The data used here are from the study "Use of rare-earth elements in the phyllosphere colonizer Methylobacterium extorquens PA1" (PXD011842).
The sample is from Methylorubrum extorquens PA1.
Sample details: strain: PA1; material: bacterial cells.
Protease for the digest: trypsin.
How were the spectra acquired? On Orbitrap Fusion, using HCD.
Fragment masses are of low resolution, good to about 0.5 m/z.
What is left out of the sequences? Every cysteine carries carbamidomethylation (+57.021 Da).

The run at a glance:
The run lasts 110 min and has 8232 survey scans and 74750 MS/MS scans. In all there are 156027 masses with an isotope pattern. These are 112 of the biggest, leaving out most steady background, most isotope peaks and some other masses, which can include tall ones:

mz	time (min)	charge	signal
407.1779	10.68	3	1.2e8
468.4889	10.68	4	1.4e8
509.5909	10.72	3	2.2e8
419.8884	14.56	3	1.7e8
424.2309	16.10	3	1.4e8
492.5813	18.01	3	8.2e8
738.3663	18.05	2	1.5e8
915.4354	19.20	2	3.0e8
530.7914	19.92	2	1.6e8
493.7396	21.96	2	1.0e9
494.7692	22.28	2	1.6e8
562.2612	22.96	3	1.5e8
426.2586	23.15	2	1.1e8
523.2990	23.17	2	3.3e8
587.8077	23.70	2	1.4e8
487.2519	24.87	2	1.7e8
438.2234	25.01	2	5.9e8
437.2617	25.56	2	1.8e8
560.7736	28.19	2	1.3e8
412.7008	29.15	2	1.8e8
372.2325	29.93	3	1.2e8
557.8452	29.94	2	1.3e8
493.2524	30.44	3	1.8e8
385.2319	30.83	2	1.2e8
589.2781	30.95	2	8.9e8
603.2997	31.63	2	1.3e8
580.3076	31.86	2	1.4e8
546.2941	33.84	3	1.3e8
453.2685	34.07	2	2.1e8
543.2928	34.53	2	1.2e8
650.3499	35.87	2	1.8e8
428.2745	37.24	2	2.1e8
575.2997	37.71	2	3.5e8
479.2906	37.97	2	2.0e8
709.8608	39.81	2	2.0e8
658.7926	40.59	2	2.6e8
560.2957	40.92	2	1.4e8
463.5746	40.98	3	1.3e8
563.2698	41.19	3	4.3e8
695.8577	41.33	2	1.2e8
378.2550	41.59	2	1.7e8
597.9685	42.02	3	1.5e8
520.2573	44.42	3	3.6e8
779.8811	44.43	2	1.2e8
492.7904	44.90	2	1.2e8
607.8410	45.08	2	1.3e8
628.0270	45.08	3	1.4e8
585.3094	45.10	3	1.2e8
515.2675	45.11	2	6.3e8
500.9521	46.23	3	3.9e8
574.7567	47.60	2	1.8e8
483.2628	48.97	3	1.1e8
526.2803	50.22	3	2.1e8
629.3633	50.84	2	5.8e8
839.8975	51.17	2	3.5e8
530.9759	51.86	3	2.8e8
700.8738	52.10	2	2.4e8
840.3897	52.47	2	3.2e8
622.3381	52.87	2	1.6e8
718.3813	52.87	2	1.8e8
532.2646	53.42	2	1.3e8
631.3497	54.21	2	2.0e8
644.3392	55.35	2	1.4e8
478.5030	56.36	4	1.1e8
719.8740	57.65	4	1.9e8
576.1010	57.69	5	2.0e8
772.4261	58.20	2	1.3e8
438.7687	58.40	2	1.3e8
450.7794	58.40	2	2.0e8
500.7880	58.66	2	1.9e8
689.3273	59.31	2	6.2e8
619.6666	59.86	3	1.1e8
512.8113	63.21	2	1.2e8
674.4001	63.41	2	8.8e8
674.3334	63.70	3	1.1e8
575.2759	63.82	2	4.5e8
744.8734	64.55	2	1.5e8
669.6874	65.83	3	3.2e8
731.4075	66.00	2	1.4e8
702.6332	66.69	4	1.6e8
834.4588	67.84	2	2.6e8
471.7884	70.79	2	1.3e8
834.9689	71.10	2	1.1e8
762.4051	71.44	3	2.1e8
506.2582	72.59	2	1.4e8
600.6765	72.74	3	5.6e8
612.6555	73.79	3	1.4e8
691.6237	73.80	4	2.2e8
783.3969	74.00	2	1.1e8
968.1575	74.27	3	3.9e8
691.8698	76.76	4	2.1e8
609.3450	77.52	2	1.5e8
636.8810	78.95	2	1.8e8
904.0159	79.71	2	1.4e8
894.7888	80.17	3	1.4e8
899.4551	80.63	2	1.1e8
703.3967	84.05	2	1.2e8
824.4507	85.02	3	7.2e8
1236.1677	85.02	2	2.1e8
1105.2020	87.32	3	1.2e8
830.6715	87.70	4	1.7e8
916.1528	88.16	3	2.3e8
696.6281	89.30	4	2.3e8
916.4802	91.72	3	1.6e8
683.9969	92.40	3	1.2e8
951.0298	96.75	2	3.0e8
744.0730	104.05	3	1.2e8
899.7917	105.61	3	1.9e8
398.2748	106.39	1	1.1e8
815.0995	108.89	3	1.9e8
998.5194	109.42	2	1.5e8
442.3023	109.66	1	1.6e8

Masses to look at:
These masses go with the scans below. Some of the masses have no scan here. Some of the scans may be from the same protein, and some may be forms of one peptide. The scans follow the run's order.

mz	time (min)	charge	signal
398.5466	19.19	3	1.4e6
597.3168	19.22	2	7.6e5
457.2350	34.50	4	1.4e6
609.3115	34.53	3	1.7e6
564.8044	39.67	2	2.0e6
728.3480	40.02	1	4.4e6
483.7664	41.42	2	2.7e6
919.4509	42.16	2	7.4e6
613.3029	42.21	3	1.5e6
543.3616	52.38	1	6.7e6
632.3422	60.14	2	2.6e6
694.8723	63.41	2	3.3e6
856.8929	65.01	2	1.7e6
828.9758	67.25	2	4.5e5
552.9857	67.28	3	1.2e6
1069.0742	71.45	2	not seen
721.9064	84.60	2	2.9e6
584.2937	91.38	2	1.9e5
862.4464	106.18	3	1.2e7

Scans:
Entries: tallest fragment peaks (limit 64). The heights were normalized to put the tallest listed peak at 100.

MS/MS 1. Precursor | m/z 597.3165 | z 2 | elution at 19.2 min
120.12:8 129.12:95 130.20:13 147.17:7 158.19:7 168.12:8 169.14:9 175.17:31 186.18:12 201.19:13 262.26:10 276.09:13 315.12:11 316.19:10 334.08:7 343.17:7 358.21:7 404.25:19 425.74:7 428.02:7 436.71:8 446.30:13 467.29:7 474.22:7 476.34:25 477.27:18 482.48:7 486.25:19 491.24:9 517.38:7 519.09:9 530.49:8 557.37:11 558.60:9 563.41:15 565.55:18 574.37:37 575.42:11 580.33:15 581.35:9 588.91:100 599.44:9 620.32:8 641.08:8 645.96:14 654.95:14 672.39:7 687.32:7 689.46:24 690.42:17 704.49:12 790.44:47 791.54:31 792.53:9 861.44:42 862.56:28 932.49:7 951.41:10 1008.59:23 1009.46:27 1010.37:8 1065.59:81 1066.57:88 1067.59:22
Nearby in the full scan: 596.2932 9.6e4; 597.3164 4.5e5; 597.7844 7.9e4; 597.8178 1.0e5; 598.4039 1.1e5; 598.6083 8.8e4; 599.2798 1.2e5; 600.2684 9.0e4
Fragment matches: 175.17 is y_1; 262.26 is y_2; 446.30 is y_4; 574.37 is y_5; 790.44 is y_7; 861.44 is y_8; 1008.59 is y_9; 1065.59 is y_10; 186.18 is b_2; 404.25 is b_4; 491.24 is b_5; 620.32 is b_6; 932.49 is b_9; 358.21 is y_3-NH3; 557.37 is y_5-NH3; 343.17 is y_6-H2O^2; 168.12 is b_2-H2O; 169.14 is b_2-NH3; 315.12 is b_3-H2O; 474.22 is b_5-NH3; 120.12 is imm. F; 575.42 is y_5 13C; 791.54 is y_7 13C; 862.56 is y_8 13C
Ranking:
1) KGFASEQAISR (high)
From: SufD family Fe-S cluster assembly protein (KEC54_22400, A0AAX3WF51, Methylorubrum extorquens)

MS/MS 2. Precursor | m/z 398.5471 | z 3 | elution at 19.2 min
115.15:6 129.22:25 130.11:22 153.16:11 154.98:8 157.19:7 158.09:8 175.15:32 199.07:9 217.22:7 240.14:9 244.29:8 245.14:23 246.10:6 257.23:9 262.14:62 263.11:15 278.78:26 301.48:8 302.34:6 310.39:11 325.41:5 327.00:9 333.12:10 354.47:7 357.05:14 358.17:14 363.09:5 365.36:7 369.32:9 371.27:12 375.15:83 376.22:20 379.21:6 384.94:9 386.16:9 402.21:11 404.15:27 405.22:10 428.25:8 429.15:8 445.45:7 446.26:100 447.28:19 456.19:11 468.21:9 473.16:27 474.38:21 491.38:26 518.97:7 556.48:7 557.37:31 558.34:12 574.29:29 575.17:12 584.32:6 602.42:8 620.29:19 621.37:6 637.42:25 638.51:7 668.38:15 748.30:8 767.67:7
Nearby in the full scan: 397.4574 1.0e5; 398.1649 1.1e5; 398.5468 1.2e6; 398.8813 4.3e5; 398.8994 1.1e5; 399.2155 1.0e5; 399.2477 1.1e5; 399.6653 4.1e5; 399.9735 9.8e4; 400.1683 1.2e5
The same neutral mass as scan 1, at another charge and at about the same time. Shared peaks include scan 1's b_4, b_6, y_1, y_2, y_4 and y_5.
Fragment matches: 175.15 is y_1; 262.14 is y_2; 375.15 is y_3; 446.26 is y_4; 574.29 is y_5; 333.12 is b_3; 404.15 is b_4; 620.29 is b_6; 748.30 is b_7; 157.19 is y_1-H2O; 245.14 is y_2-NH3; 428.25 is y_4-H2O; 158.09 is a_2 or y_1-NH3; 376.22 is y_3 13C; 405.22 is b_4 13C; 447.28 is y_4 13C; 575.17 is y_5 13C; 621.37 is b_6 13C
Ranking:
1) KGFASEQAISR (high)
From: SufD family Fe-S cluster assembly protein (KEC54_22400, A0AAX3WF51, Methylorubrum extorquens)

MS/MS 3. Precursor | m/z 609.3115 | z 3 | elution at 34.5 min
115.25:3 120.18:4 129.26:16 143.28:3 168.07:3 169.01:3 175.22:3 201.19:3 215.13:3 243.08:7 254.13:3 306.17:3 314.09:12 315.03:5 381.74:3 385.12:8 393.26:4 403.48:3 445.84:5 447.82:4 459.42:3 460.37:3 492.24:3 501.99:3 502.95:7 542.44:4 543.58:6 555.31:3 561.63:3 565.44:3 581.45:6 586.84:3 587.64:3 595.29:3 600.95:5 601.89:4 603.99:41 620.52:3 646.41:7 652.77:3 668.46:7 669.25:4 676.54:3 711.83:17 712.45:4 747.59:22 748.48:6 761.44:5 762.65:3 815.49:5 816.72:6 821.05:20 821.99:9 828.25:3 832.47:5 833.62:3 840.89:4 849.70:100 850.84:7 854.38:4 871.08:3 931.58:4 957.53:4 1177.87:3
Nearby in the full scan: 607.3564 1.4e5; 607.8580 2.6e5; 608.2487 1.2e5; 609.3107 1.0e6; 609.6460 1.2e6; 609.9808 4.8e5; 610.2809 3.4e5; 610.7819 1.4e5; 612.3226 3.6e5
Fragment matches: 175.22 is y_1; 393.26 is y_3; 603.99 is y_10^2; 668.46 is y_11^2; 711.83 is y_12^2; 747.59 is y_13^2; 821.05 is y_14^2; 849.70 is y_15^2; 168.07 is b_2-H2O; 120.18 is imm. F
Ranking:
1) KGFASEQAISREEAFR (high)
From: SufD family Fe-S cluster assembly protein (KEC54_22400, A0AAX3WF51, Methylorubrum extorquens)

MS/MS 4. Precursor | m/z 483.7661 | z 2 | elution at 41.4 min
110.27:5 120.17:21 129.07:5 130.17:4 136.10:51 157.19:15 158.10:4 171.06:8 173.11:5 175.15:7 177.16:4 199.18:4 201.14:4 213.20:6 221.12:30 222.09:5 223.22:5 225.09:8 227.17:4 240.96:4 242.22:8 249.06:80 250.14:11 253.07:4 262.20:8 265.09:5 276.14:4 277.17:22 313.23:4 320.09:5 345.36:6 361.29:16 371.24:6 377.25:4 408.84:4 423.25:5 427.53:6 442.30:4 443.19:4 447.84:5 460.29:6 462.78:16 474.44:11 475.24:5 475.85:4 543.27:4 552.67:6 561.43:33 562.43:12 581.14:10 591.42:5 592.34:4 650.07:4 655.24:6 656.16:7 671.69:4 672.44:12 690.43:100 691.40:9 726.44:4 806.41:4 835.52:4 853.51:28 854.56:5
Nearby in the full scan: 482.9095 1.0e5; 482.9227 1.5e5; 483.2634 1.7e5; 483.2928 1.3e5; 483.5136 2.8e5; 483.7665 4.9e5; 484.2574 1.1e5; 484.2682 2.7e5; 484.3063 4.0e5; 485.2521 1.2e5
Fragment matches: 175.15 is y_1; 262.20 is y_2; 361.29 is y_3; 474.44 is y_4; 561.43 is y_5; 690.43 is y_6; 853.51 is y_7; 277.17 is b_2; 157.19 is y_1-H2O; 672.44 is y_6-H2O; 835.52 is y_7-H2O; 249.06 is a_2; 136.10 is imm. Y; 562.43 is y_5 13C; 691.40 is y_6 13C; 854.56 is y_7 13C
Ranking:
1) LYESLVSR (high)
From: UDP-glucose 4-epimerase (capD, A0A2N9ALR5, Methylorubrum extorquens)

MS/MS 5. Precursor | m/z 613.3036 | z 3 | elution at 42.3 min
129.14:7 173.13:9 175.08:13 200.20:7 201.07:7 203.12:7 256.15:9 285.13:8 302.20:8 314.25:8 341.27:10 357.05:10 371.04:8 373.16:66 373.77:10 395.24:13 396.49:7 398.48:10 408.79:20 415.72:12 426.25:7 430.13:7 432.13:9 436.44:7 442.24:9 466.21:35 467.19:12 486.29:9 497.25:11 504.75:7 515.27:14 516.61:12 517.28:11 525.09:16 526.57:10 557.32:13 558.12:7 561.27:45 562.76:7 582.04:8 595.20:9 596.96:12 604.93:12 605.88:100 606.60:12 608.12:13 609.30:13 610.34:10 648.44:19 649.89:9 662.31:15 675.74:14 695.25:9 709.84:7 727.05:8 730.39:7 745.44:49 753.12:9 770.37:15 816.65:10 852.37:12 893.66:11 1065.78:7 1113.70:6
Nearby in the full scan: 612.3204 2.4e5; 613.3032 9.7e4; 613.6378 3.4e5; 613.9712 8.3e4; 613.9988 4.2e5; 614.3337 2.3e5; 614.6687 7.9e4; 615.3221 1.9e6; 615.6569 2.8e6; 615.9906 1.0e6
Fragment matches: 175.08 is y_1; 432.13 is y_4; 561.27 is y_5; 648.44 is y_6; 745.44 is y_7; 373.16 is y_7^2; 816.65 is y_8; 408.79 is y_8^2; 1113.70 is y_11; 605.88 is y_12^2; 256.15 is b_3; 357.05 is b_4; 486.29 is b_5; 893.66 is b_10; 596.96 is y_12-H2O^2; 557.32 is b_6 or y_11^2
Ranking:
1) AAITEAAPPAEAPSEDAAR (high)
From: SufD family Fe-S cluster assembly protein (KEC54_22400, A0AAX3WF51, Methylorubrum extorquens)

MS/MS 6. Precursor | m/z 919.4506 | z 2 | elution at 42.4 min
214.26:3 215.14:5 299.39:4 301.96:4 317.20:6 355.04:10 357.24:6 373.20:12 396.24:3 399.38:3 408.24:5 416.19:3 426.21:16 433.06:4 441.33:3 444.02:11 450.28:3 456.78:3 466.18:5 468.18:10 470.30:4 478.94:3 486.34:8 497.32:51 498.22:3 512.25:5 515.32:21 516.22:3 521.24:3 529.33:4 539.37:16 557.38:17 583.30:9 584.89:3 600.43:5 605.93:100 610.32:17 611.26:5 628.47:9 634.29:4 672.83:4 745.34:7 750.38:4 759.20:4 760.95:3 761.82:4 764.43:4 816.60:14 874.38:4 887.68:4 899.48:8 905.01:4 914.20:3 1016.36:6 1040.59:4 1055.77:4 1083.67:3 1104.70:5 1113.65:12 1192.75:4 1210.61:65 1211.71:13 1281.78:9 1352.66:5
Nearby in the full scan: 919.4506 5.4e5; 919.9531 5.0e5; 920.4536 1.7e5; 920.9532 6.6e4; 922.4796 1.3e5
The same neutral mass as scan 5, in a different charge state and at about the same time. The peaks in common include that scan's b_4, b_5, y_7, y_8, y_11 and y_12^2.
Fragment matches: 317.20 is y_3; 745.34 is y_7; 816.60 is y_8; 1113.65 is y_11; 1210.61 is y_12; 605.93 is y_12^2; 1281.78 is y_13; 1352.66 is y_14; 357.24 is b_4; 486.34 is b_5; 557.38 is b_6; 628.47 is b_7; 299.39 is y_3-H2O; 1192.75 is y_12-H2O; 468.18 is b_5-H2O; 539.37 is b_6-H2O; 610.32 is b_7-H2O; 529.33 is a_6; 600.43 is a_7; 611.26 is b_7-H2O 13C; 1211.71 is y_12 13C
Ranking:
1) AAITEAAPPAEAPSEDAAR (high)
From: SufD family Fe-S cluster assembly protein (KEC54_22400, A0AAX3WF51, Methylorubrum extorquens)

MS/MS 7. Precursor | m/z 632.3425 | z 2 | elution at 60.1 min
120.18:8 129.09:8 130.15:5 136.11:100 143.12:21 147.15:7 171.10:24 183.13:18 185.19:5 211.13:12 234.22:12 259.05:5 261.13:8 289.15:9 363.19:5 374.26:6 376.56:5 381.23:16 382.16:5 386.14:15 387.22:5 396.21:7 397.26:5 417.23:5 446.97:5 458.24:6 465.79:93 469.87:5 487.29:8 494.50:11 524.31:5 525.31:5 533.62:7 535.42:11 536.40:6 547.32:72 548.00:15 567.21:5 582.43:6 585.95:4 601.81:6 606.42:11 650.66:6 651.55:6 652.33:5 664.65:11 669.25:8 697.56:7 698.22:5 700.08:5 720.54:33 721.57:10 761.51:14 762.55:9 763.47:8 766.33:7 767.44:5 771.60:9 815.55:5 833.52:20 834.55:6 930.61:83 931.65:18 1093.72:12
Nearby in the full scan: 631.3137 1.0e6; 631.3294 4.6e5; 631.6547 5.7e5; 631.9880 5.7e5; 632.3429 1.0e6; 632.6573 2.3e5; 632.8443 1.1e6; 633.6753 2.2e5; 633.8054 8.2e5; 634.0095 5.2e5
Fragment matches: 147.15 is y_1; 234.22 is y_2; 535.42 is y_5; 606.42 is y_6; 720.54 is y_7; 833.52 is y_8; 930.61 is y_9; 465.79 is y_9^2; 1093.72 is y_10; 547.32 is y_10^2; 171.10 is b_2; 815.55 is y_8-H2O; 143.12 is a_2; 136.11 is imm. Y; 721.57 is y_7 13C; 834.55 is y_8 13C; 931.65 is y_9 13C
Ranking:
1) AVYPINAMGLSK (high)
From: UDP-glucose 4-epimerase (capD, A0A2N9ALR5, Methylorubrum extorquens)

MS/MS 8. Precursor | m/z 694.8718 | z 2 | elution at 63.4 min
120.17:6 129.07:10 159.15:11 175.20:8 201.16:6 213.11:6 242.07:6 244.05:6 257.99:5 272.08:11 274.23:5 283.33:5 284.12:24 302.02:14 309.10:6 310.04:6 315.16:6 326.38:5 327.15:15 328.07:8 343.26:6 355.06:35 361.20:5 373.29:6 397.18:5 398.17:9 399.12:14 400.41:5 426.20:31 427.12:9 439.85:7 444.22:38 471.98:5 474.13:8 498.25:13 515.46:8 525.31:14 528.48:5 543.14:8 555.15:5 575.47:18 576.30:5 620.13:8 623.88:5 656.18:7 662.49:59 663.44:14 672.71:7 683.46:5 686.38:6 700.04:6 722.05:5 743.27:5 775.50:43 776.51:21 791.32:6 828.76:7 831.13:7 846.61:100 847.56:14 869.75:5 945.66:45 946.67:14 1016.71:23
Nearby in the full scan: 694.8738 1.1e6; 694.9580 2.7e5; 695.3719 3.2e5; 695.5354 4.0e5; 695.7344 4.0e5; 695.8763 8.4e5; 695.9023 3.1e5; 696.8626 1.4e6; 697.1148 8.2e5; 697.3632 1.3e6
Fragment matches: 175.20 is y_1; 361.20 is y_3; 575.47 is y_5; 662.49 is y_6; 775.50 is y_7; 846.61 is y_8; 945.66 is y_9; 1016.71 is y_10; 302.02 is b_3; 373.29 is b_4; 444.22 is b_5; 343.26 is y_3-H2O; 284.12 is b_3-H2O; 355.06 is b_4-H2O; 426.20 is b_5-H2O; 525.31 is b_6-H2O; 159.15 is a_2; 515.46 is a_6; 427.12 is b_5-H2O 13C; 576.30 is y_5 13C; 663.44 is y_6 13C; 776.51 is y_7 13C; 847.56 is y_8 13C; 946.67 is y_9 13C
Ranking:
1) EGDAAVALSTLSVR (high)
From: SufD family Fe-S cluster assembly protein (KEC54_22400, A0AAX3WF51, Methylorubrum extorquens)

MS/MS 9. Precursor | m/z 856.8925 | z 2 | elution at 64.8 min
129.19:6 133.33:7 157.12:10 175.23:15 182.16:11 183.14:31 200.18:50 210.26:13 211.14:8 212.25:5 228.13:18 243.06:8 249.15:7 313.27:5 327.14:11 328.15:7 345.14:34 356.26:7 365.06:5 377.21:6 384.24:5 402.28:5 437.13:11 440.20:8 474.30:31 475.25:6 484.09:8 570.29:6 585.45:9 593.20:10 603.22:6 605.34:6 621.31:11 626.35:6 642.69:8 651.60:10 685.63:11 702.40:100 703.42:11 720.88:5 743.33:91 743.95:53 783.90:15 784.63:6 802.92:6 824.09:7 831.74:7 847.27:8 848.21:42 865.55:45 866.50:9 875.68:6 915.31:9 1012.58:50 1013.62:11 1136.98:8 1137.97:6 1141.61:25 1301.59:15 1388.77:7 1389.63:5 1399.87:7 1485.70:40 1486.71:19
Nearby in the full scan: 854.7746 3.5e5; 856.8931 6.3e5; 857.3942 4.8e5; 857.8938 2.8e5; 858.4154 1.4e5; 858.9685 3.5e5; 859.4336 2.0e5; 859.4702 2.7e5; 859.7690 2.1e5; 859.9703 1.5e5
Fragment matches: 175.23 is y_1; 345.14 is y_3; 474.30 is y_4; 605.34 is y_5; 702.40 is y_6; 865.55 is y_7; 1012.58 is y_8; 1141.61 is y_9; 1301.59 is y_10; 651.60 is y_10^2; 1388.77 is y_11; 1485.70 is y_12; 743.33 is y_12^2; 228.13 is b_2; 157.12 is y_1-H2O; 783.90 is y_13-H2O^2; 210.26 is b_2-H2O; 200.18 is a_2; 384.24 is a_4; 848.21 is precursor-H2O^2; 475.25 is y_4 13C; 703.42 is y_6 13C; 866.50 is y_7 13C; 1013.62 is y_8 13C; 1389.63 is y_11 13C; 1486.71 is y_12 13C
Ranking:
1) QVPSCEFYPMEAVR (high)
From: UDP-glucose 4-epimerase (capD, A0A2N9ALR5, Methylorubrum extorquens)

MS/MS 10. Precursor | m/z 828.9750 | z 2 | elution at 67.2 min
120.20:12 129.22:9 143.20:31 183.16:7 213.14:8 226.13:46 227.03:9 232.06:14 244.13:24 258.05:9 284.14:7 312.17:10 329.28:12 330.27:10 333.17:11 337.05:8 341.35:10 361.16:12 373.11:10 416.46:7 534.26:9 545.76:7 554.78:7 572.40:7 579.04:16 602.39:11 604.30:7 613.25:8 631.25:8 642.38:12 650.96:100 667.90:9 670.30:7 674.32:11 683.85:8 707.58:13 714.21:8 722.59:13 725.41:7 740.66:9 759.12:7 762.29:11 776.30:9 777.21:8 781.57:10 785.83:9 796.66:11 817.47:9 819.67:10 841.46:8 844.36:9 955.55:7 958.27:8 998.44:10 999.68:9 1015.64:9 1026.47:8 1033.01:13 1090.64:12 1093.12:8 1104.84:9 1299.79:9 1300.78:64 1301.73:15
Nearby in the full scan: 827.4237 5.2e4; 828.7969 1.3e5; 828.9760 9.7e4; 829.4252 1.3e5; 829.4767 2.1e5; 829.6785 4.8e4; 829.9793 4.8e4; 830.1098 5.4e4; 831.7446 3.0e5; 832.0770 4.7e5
Fragment matches: 232.06 is y_2; 361.16 is y_3; 602.39 is y_5; 844.36 is y_7; 1090.64 is y_9; 545.76 is y_9^2; 1300.78 is y_11; 650.96 is y_11^2; 707.58 is y_12^2; 244.13 is b_3; 226.13 is b_3-H2O; 329.28 is a_4; 120.20 is imm. F; 1301.73 is y_11 13C
Ranking:
1) GSVIPLFVNQIKEGR (high)
From: UDP-glucose 4-epimerase (capD, A0A2N9ALR5, Methylorubrum extorquens)

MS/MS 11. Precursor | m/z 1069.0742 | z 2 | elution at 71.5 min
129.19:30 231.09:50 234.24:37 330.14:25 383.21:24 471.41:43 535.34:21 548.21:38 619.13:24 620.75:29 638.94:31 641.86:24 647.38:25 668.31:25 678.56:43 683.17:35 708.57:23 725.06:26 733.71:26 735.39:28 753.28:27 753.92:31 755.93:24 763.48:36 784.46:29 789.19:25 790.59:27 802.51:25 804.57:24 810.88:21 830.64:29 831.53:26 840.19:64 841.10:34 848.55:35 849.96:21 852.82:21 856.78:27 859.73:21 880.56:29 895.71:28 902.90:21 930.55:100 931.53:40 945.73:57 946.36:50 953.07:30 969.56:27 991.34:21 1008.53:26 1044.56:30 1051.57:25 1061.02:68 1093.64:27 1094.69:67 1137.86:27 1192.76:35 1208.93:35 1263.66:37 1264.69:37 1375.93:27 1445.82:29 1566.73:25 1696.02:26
Against scan 7, this peptide measures about 873.46 Da heavier. Recurring here: that scan's y_2, y_5, y_9 and y_10. Shifted by that mass: that scan's b_2 to 1044.56 (b_10 here).
Fragment matches: 234.24 is y_2; 535.34 is y_5; 930.55 is y_9; 1093.64 is y_10; 1192.76 is y_11; 1263.66 is y_12; 753.92 is y_14^2; 804.57 is y_15^2; 231.09 is b_2; 330.14 is b_3; 945.73 is b_9; 1044.56 is b_10; 129.19 is y_1-H2O; 1061.02 is precursor-NH3^2; 931.53 is y_9 13C; 1264.69 is y_12 13C
Ranking:
1) MVVLSTDKAVYPINAMGLSK (high)
From: UDP-glucose 4-epimerase (capD, A0A2N9ALR5, Methylorubrum extorquens)

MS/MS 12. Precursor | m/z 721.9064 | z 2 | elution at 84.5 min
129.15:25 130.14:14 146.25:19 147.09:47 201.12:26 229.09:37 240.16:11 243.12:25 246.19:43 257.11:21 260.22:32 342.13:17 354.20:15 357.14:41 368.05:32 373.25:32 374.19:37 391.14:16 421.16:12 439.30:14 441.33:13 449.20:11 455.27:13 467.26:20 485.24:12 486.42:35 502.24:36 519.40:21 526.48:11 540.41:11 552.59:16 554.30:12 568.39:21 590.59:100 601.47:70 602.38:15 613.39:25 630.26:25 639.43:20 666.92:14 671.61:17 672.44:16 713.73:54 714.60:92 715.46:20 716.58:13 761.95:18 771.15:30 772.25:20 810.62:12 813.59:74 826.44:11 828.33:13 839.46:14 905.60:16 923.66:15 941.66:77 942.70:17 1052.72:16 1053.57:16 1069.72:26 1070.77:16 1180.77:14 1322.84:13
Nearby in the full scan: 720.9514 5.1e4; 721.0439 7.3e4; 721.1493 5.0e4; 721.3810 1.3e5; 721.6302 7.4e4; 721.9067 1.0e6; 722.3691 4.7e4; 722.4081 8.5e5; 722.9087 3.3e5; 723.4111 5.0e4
Fragment matches: 147.09 is y_1; 260.22 is y_2; 373.25 is y_3; 486.42 is y_4; 601.47 is y_5; 714.60 is y_6; 813.59 is y_7; 941.66 is y_8; 1069.72 is y_9; 246.19 is b_2; 374.19 is b_3; 502.24 is b_4; 630.26 is b_5; 129.15 is y_1-H2O; 923.66 is y_8-H2O; 1052.72 is y_9-NH3; 1180.77 is y_10-NH3; 229.09 is b_2-NH3; 357.14 is b_3-NH3; 485.24 is b_4-NH3; 613.39 is b_5-NH3; 602.38 is y_5 13C; 715.46 is y_6 13C; 942.70 is y_8 13C; 1070.77 is y_9 13C
Ranking:
1) MNQQQVIDLLLK (high)
From: UDP-glucose 4-epimerase (capD, A0A2N9ALR5, Methylorubrum extorquens)

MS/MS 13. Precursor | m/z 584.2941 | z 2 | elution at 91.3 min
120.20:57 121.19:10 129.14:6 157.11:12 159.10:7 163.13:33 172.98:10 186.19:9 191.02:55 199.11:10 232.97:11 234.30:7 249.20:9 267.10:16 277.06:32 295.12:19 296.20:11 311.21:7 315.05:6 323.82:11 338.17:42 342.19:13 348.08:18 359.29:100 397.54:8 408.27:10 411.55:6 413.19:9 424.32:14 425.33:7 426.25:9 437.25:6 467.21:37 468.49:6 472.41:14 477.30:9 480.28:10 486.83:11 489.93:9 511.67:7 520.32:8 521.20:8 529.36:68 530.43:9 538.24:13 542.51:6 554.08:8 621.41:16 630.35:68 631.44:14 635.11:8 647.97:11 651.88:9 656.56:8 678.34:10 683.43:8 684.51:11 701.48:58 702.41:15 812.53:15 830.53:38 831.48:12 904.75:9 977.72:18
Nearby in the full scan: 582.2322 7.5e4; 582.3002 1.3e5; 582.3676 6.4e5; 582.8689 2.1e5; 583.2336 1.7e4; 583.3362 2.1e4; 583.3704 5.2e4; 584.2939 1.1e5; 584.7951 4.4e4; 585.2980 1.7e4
Fragment matches: 359.29 is y_3; 472.41 is y_4; 529.36 is y_5; 630.35 is y_6; 701.48 is y_7; 830.53 is y_8; 191.02 is b_1; 338.17 is b_2; 467.21 is b_3; 538.24 is b_4; 157.11 is y_1-H2O; 342.19 is y_3-NH3; 683.43 is y_7-H2O; 520.32 is b_4-H2O; 678.34 is b_6-H2O; 163.13 is a_1; 120.20 is imm. F; 530.43 is y_5 13C; 631.44 is y_6 13C; 702.41 is y_7 13C; 831.48 is y_8 13C
Ranking:
1) [Carbamyl]-FFEATGLPSR (fairly high)
From: SufD family Fe-S cluster assembly protein (KEC54_22400, A0AAX3WF51, Methylorubrum extorquens)

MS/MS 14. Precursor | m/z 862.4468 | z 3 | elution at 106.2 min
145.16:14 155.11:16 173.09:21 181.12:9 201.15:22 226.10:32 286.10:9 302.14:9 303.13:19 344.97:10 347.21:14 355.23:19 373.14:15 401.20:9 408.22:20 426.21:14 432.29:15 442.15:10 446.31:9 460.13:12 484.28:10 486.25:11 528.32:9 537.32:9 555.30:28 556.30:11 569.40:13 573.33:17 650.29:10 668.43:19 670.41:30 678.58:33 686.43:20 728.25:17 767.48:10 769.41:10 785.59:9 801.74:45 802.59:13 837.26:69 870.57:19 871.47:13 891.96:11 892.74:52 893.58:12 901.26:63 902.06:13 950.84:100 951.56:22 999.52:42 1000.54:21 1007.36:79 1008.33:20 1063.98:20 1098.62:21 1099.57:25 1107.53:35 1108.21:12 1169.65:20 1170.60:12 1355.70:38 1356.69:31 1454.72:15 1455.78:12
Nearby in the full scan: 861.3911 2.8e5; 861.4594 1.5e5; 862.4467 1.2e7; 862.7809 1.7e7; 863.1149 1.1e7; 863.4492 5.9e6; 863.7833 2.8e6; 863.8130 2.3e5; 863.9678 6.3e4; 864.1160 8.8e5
Fragment matches: 303.13 is y_3; 432.29 is y_4; 569.40 is y_5; 670.41 is y_6; 769.41 is y_7; 870.57 is y_8; 999.52 is y_9; 1098.62 is y_10; 1169.65 is y_11; 650.29 is y_12^2; 1355.70 is y_13; 678.58 is y_13^2; 1454.72 is y_14; 728.25 is y_14^2; 801.74 is y_15^2; 837.26 is y_16^2; 901.26 is y_17^2; 950.84 is y_18^2; 1007.36 is y_19^2; 1063.98 is y_20^2; 1107.53 is y_21^2; 173.09 is b_2; 373.14 is b_4; 460.13 is b_5; 573.33 is b_6; 686.43 is b_7; 785.59 is b_8; 891.96 is y_17-H2O^2; 155.11 is b_2-H2O; 226.10 is b_3-H2O; 355.23 is b_4-H2O; 442.15 is b_5-H2O; 555.30 is b_6-H2O; 668.43 is b_7-H2O; 767.48 is b_8-H2O; 145.16 is a_2; 556.30 is b_6-H2O 13C; 871.47 is y_8 13C; 1000.54 is y_9 13C; 1356.69 is y_13 13C; 1455.78 is y_14 13C
Ranking:
1) ATAESLLVQAFVGEAVETVTHEGAR (high)
From: SufD family Fe-S cluster assembly protein (KEC54_22400, A0AAX3WF51, Methylorubrum extorquens)

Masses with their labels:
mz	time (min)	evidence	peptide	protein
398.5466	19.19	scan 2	KGFASEQAISR	SufD family Fe-S cluster assembly protein (A0AAX3WF51)
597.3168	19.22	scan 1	KGFASEQAISR	SufD family Fe-S cluster assembly protein (A0AAX3WF51)
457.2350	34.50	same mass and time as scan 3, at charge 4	KGFASEQAISREEAFR	SufD family Fe-S cluster assembly protein (A0AAX3WF51)
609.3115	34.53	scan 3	KGFASEQAISREEAFR	SufD family Fe-S cluster assembly protein (A0AAX3WF51)
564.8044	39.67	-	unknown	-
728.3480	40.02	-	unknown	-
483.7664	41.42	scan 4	LYESLVSR	capD
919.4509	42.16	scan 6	AAITEAAPPAEAPSEDAAR	SufD family Fe-S cluster assembly protein (A0AAX3WF51)
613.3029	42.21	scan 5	AAITEAAPPAEAPSEDAAR	SufD family Fe-S cluster assembly protein (A0AAX3WF51)
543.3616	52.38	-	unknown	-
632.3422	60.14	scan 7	AVYPINAMGLSK	capD
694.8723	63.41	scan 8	EGDAAVALSTLSVR	SufD family Fe-S cluster assembly protein (A0AAX3WF51)
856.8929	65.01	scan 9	QVPSCEFYPMEAVR	capD
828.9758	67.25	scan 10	GSVIPLFVNQIKEGR	capD
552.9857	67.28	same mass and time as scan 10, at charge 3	GSVIPLFVNQIKEGR	capD
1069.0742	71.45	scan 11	MVVLSTDKAVYPINAMGLSK	capD
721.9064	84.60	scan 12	MNQQQVIDLLLK	capD
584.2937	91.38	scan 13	[Carbamyl]-FFEATGLPSR	SufD family Fe-S cluster assembly protein (A0AAX3WF51)
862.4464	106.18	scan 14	ATAESLLVQAFVGEAVETVTHEGAR	SufD family Fe-S cluster assembly protein (A0AAX3WF51)

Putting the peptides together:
- Scans 1, 2, 3, 5, 6, 8, 13 and 14: 6 peptides of SufD family Fe-S cluster assembly protein (KEC54_22400, A0AAX3WF51, Methylorubrum extorquens). These scans cover residues 24-49, 61-79, 239-252 and 401-425 of its 440 residues.
- Scans 4, 7, 9, 10, 11 and 12: 6 peptides of UDP-glucose 4-epimerase (capD, A0A2N9ALR5, Methylorubrum extorquens). These scans cover residues 85-98, 119-138, 172-186, 259-266 and 315-326 of its 344 residues.